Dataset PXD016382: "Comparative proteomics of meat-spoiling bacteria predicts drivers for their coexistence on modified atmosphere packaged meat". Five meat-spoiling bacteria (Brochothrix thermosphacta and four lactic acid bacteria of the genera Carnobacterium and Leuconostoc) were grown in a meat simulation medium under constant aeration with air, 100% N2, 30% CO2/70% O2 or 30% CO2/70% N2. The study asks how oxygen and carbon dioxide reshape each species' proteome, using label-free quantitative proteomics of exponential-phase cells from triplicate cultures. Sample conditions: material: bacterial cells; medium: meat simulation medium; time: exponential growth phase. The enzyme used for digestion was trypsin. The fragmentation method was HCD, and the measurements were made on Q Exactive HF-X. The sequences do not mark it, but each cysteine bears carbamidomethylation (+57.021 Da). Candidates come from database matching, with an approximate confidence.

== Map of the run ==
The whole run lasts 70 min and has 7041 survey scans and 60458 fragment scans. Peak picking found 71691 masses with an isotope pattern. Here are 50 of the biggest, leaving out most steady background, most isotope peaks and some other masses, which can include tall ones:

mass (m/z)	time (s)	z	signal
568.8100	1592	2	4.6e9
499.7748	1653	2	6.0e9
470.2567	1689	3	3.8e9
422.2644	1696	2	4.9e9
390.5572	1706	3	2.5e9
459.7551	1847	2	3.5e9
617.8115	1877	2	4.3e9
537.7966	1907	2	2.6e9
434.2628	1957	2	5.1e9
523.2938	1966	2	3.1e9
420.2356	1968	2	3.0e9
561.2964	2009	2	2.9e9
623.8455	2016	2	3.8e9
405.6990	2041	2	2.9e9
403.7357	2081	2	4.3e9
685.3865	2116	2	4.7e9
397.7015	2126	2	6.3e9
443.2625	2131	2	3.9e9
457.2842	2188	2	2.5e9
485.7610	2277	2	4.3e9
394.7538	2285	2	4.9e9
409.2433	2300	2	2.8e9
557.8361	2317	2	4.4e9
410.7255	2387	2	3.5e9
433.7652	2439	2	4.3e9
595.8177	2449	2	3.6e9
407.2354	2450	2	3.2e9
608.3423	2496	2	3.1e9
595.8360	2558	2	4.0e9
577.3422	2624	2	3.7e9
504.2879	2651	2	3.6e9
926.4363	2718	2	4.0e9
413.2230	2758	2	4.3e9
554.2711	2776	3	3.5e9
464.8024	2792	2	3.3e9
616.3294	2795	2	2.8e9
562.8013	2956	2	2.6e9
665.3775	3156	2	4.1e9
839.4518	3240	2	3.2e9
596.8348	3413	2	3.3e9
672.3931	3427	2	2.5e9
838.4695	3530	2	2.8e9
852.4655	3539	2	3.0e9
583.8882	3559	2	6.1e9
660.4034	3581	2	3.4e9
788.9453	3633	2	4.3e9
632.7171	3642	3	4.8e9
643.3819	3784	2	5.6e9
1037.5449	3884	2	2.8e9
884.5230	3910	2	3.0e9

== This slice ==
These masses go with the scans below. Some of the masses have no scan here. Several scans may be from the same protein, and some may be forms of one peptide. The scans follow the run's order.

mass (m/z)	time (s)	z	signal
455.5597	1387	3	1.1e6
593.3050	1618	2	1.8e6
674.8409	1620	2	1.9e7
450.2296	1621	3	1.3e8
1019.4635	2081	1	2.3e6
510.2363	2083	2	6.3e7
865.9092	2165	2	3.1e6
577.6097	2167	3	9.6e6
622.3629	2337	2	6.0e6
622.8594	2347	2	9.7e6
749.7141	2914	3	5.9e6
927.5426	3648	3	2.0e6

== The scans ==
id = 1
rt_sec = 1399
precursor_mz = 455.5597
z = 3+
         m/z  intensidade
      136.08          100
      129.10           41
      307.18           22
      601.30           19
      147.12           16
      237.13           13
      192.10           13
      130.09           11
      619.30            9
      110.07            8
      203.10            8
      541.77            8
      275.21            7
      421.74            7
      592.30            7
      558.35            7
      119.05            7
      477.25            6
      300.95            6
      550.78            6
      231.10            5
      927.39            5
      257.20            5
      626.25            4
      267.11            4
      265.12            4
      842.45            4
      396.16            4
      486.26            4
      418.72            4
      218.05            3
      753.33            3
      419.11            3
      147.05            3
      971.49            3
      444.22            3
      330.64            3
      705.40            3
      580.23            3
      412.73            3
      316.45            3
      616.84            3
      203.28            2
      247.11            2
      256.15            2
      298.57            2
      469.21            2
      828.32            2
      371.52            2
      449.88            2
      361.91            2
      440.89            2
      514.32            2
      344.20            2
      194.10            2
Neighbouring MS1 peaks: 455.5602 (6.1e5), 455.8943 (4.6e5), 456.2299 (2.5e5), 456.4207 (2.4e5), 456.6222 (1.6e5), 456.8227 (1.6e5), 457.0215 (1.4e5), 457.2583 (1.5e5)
Fragment matches: 147.12 = y1; 275.21 = y2; 705.40 = y5; 842.45 = y6; 421.74 = y6++; 971.49 = y7; 486.26 = y7++; 550.78 = y8++; 601.30 = y9++; 265.12 = b2; 330.64 = b5++; 129.10 = y1-H2O; 130.09 = y1-NH3; 257.20 = y2-H2O; 558.35 = y4-H2O; 344.20 = y5-H2O++; 412.73 = y6-H2O++; 477.25 = y7-H2O++; 541.77 = y8-H2O++; 592.30 = y9-H2O++; 247.11 = b2-H2O; 237.13 = a2; 449.88 = p-NH3+++; 203.10 = int TE-CO; 231.10 = int TE; 267.11 = int EH; 396.16 = int EEH; 110.07 = H immonium; 136.08 = Y immonium
Putative peptide: YTEEHEW(ox)VKK
Probability: 0.70
Other possibilities: anything else (prob. 0.30)

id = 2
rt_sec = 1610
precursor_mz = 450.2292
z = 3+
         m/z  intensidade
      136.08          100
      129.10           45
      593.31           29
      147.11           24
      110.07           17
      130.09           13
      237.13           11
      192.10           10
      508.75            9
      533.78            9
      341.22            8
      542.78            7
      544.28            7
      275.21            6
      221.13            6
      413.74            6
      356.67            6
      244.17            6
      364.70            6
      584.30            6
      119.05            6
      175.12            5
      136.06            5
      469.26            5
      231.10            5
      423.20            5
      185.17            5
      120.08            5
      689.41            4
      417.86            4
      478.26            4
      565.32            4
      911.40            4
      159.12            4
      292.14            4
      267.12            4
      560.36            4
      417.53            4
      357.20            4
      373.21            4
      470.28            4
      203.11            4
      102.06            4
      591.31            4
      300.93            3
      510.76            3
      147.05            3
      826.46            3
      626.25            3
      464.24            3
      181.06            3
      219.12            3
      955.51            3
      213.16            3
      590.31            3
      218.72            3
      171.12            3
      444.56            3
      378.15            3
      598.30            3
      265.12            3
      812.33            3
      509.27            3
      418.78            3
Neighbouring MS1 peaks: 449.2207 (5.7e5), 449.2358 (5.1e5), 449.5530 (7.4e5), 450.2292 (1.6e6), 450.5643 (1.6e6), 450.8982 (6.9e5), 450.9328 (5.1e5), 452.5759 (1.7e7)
Fragment matches: 147.11 = y1; 275.21 = y2; 560.36 = y4; 689.41 = y5; 826.46 = y6; 413.74 = y6++; 955.51 = y7; 478.26 = y7++; 542.78 = y8++; 593.31 = y9++; 265.12 = b2; 129.10 = y1-H2O; 130.09 = y1-NH3; 469.26 = y7-H2O++; 533.78 = y8-H2O++; 584.30 = y9-H2O++; 237.13 = a2; 444.56 = p-NH3+++; 203.11 = int TE-CO; 231.10 = int TE; 102.06 = E immonium; 110.07 = H immonium; 136.08 = Y immonium
Putative peptide: YTEEHEWVKK
Probability: 0.99
Other possibilities: none in contention

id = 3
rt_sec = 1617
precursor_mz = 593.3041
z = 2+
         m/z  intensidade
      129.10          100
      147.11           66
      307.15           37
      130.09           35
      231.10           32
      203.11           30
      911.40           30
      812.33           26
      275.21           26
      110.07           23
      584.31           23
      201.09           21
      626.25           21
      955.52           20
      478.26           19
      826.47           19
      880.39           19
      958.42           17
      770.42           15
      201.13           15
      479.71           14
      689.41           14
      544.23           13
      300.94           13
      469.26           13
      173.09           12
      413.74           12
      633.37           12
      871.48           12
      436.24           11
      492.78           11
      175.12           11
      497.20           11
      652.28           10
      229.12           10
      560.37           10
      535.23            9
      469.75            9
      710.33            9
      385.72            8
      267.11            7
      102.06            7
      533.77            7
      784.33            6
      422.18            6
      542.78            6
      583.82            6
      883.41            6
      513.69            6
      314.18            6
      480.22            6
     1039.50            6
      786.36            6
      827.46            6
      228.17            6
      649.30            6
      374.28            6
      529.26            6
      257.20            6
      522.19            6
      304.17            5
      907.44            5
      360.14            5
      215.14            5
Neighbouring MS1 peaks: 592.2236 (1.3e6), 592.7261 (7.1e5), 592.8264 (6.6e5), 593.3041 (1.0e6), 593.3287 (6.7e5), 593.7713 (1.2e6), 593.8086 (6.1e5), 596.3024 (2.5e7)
Relative to scan 2, the neutral mass is about 163.07 Da lighter. The peaks in common include that scan's y2, y4, y5, y6, y6++, y7, y7++ and y8++.
Fragment matches: 147.11 = y1; 275.21 = y2; 374.28 = y3; 560.37 = y4; 689.41 = y5; 826.47 = y6; 413.74 = y6++; 955.52 = y7; 478.26 = y7++; 542.78 = y8++; 231.10 = b2; 360.14 = b3; 497.20 = b4; 626.25 = b5; 812.33 = b6; 911.40 = b7; 1039.50 = b8; 129.10 = y1-H2O; 130.09 = y1-NH3; 257.20 = y2-H2O; 469.75 = y7-NH3++; 533.77 = y8-H2O++; 203.11 = a2; 784.33 = a6; 883.41 = a7; 584.31 = p-H2O++; 228.17 = int VK; 267.11 = int EH; 102.06 = E immonium; 110.07 = H immonium
Putative peptide: TEEHEWVKK
Probability: 0.99
Other possibilities: none in contention

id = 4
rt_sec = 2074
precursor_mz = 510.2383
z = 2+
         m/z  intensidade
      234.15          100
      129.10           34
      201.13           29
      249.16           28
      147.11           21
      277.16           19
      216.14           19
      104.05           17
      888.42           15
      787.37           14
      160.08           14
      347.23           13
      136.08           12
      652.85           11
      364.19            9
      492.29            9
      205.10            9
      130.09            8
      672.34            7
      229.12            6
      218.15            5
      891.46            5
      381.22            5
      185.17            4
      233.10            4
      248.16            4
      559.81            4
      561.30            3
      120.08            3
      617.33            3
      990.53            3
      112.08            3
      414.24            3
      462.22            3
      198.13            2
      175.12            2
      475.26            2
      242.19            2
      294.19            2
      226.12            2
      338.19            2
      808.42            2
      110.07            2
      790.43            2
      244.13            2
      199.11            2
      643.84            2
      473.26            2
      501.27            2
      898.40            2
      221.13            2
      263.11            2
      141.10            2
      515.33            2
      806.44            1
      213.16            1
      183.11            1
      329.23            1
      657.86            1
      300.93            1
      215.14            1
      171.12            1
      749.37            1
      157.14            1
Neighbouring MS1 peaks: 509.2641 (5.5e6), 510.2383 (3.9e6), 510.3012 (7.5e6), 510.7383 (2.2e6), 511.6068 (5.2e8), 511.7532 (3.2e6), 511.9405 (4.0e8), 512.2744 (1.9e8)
Fragment matches: 147.11 = y1; 294.19 = y2; 381.22 = y3; 672.34 = y5; 787.37 = y6; 888.42 = y7; 233.10 = b2; 129.10 = y1-H2O; 130.09 = y1-NH3; 277.16 = y2-NH3; 364.19 = y3-NH3; 205.10 = a2; 104.05 = M immonium; 120.08 = F immonium; 136.08 = Y immonium
Putative peptide: MTDYQSFK
Probability: 0.99
Other possibilities: none in contention

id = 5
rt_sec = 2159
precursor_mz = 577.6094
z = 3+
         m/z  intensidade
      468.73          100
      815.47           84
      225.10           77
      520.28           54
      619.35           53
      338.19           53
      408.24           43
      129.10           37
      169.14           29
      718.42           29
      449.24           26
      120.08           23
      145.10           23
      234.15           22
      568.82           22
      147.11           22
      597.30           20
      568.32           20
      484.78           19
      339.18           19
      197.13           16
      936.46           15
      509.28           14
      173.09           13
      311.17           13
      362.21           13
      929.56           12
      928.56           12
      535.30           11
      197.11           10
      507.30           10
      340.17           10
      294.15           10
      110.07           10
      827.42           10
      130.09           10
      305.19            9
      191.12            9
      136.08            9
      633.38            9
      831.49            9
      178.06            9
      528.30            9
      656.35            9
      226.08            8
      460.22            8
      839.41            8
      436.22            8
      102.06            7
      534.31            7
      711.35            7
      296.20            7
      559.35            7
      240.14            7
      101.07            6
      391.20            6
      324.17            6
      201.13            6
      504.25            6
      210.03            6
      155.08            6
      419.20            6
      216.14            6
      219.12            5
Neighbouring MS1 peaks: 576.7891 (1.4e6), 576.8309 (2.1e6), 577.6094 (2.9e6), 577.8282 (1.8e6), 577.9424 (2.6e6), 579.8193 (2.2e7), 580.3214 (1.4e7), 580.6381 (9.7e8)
Fragment matches: 147.11 = y1; 305.19 = y3; 362.21 = y4; 509.28 = y5; 656.35 = y6; 827.42 = y8; 173.09 = b2; 129.10 = y1-H2O; 130.09 = y1-NH3; 155.08 = b2-H2O; 145.10 = a2; 102.06 = E immonium; 120.08 = F immonium
Putative peptide: TAEKEESEGNFFGGTK
Probability: 0.90
Other possibilities: none in contention

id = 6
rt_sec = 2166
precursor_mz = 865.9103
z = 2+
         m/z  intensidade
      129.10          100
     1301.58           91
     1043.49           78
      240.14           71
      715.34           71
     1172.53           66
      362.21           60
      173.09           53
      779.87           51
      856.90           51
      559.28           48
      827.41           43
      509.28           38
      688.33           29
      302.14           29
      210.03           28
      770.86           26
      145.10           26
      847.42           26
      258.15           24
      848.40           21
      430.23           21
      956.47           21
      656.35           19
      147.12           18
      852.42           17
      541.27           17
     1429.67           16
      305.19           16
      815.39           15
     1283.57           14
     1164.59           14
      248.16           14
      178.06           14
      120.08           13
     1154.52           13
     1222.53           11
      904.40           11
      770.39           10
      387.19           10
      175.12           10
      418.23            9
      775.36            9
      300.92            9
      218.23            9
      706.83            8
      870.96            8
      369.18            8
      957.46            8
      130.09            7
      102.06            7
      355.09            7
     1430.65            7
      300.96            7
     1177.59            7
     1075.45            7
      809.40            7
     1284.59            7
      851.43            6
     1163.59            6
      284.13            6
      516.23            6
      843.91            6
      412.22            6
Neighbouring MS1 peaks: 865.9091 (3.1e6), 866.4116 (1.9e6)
The same neutral mass as scan 5, at another charge and at about the same time. Shared peaks include scan 5's b2, y1, y3, y4, y5, y6 and y8.
Fragment matches: 147.12 = y1; 248.16 = y2; 305.19 = y3; 362.21 = y4; 509.28 = y5; 656.35 = y6; 770.39 = y7; 827.41 = y8; 956.47 = y9; 1043.49 = y10; 1172.53 = y11; 1301.58 = y12; 1429.67 = y13; 715.34 = y13++; 779.87 = y14++; 815.39 = y15++; 173.09 = b2; 302.14 = b3; 430.23 = b4; 559.28 = b5; 688.33 = b6; 775.36 = b7; 904.40 = b8; 1222.53 = b11; 129.10 = y1-H2O; 130.09 = y1-NH3; 809.40 = y8-H2O; 1154.52 = y11-H2O; 1283.57 = y12-H2O; 706.83 = y13-NH3++; 770.86 = y14-H2O++; 284.13 = b3-H2O; 412.22 = b4-H2O; 541.27 = b5-H2O; 145.10 = a2; 856.90 = p-H2O++; 240.14 = int EK-H2O; 258.15 = int EK; 369.18 = int EKE-H2O; 387.19 = int EKE; 516.23 = int EKEE; 102.06 = E immonium; 120.08 = F immonium
Putative peptide: TAEKEESEGNFFGGTK
Probability: 0.99
Other possibilities: none in contention

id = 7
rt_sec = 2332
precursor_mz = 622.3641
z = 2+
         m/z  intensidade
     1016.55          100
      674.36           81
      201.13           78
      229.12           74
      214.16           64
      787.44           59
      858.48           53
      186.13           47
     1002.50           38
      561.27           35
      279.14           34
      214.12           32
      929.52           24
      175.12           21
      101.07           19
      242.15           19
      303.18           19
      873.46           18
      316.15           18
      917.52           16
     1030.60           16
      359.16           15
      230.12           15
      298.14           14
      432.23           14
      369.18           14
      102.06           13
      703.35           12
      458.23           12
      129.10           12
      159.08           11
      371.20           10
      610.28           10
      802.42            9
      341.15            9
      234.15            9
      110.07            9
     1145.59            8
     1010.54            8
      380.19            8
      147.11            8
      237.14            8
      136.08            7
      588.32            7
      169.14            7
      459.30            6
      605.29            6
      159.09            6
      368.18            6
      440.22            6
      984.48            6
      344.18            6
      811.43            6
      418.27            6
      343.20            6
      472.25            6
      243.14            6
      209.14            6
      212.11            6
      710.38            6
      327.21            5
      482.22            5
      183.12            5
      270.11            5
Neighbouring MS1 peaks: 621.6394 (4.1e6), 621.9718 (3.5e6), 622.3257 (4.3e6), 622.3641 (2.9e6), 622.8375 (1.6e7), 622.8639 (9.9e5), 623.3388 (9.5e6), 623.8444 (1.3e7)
Fragment matches: 147.11 = y1; 459.30 = y4; 917.52 = y9; 1030.60 = y10; 214.12 = b2; 327.21 = b3; 129.10 = y1-H2O; 186.13 = a2; 101.07 = Q immonium
Putative peptide: NVISTNGVAIQK
Probability: 0.90
Other possibilities: none in contention
Likely interfering peptide: VESAAILEEQR (2+), giving 175.12 = y1; 229.12 = b2; 303.18 = y2; 316.15 = b3; 432.23 = y3; 458.23 = b5; 561.27 = y4; 674.36 = y5; 787.44 = y6; 858.48 = y7; 929.52 = y8; 1016.55 = y9; 1145.59 = y10

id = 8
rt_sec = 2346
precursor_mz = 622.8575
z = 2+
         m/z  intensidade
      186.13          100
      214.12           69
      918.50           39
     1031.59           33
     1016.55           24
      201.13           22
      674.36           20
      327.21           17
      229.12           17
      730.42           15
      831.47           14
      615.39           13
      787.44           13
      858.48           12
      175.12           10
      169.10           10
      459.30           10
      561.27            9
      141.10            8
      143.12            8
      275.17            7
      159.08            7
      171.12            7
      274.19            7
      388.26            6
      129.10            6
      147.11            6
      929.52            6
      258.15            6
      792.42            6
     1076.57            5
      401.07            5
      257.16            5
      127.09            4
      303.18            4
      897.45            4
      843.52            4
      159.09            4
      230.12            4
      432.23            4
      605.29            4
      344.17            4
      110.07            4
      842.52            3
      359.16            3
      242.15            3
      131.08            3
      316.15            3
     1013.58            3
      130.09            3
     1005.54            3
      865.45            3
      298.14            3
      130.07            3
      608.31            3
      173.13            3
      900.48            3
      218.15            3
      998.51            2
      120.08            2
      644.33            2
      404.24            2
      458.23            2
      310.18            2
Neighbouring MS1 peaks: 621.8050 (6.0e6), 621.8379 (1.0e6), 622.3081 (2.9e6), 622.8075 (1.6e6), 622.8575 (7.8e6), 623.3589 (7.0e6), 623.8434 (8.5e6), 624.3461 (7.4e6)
Against scan 7, the neutral mass is about 0.99 Da heavier. Shared peaks include that scan's b2, b3, y1 and y4. Shifted by that mass: scan 7's y9 to 918.50, y10 to 1031.59.
Fragment matches: 147.11 = y1; 275.17 = y2; 388.26 = y3; 459.30 = y4; 615.39 = y6; 730.42 = y7; 831.47 = y8; 918.50 = y9; 1031.59 = y10; 214.12 = b2; 327.21 = b3; 129.10 = y1-H2O; 130.09 = y1-NH3; 257.16 = y2-H2O; 258.15 = y2-NH3; 900.48 = y9-H2O; 1013.58 = y10-H2O; 310.18 = b3-NH3; 186.13 = a2; 143.12 = int VA-CO; 171.12 = int VA; 173.13 = int IS-CO; 201.13 = int IS; 242.15 = int IQ
Putative peptide: NVISTN(deam)GVAIQK
Probability: 0.99
Other possibilities: none in contention

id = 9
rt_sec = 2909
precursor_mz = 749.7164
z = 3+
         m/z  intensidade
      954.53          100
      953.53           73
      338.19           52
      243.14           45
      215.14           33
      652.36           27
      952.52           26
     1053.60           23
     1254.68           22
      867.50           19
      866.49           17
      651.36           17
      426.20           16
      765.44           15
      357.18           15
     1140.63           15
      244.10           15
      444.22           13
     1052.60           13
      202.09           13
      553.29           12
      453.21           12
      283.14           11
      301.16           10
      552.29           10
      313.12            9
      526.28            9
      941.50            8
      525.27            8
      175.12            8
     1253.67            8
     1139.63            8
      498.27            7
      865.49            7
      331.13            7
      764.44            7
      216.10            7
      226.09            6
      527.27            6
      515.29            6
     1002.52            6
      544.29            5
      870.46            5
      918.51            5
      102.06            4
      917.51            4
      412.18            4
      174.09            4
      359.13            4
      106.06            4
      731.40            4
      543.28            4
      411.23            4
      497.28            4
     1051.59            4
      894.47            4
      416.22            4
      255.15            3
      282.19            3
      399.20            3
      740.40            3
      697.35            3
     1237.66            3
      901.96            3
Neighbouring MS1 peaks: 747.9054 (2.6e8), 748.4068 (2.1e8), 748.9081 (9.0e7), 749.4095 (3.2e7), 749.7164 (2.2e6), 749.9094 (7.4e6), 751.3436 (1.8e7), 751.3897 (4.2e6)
Fragment matches: none made
Putative peptide: unidentified

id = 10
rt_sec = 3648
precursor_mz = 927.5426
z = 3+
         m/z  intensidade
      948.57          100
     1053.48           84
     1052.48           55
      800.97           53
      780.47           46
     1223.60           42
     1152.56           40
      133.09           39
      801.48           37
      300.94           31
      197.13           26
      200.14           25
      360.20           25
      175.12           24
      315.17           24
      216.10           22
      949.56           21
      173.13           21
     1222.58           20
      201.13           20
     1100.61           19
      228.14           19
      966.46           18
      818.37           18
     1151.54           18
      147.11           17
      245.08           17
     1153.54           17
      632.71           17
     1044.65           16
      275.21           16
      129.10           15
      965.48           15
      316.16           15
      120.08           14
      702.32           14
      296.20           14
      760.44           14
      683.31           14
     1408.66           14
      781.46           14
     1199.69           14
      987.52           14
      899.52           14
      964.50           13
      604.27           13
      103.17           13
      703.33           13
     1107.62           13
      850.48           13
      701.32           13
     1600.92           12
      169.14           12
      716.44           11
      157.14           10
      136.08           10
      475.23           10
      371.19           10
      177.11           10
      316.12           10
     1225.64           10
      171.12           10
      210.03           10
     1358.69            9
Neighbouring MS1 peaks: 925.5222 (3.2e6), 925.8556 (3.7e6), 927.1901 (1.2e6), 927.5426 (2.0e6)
Fragment matches: none made
Putative peptide: not identified

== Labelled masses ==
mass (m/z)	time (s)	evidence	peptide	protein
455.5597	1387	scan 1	YTEEHEW(ox)VKK (uncertain)	gcvH, if the peptide is right
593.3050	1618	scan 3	TEEHEWVKK	gcvH
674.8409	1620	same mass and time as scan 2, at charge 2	YTEEHEWVKK	gcvH
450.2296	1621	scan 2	YTEEHEWVKK	gcvH
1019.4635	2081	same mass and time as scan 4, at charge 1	MTDYQSFK	gcvH
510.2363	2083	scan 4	MTDYQSFK	gcvH
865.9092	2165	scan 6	TAEKEESEGNFFGGTK	Glycoside hydrolase family 1 protein (A0A291C192)
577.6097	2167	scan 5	TAEKEESEGNFFGGTK	Glycoside hydrolase family 1 protein (A0A291C192)
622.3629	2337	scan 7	NVISTNGVAIQK	Glycoside hydrolase family 1 protein (A0A291C192)
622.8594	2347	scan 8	NVISTN(deam)GVAIQK	Glycoside hydrolase family 1 protein (A0A291C192)
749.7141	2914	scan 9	unknown	-
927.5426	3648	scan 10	unknown	-

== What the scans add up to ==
- Scans 2, 3 and 4: 3 peptides of Glycine cleavage system H protein (gcvH, A0A1D2LX22). These scans cover residues 1-18 of its 126 residues. Scan 1 may belong here too.
- Scans 5, 6, 7 and 8: 2 peptides of Glycoside hydrolase family 1 protein (CNY62_04770, A0A291C192). These scans cover residues 320-335 and 465-476 of its 476 residues.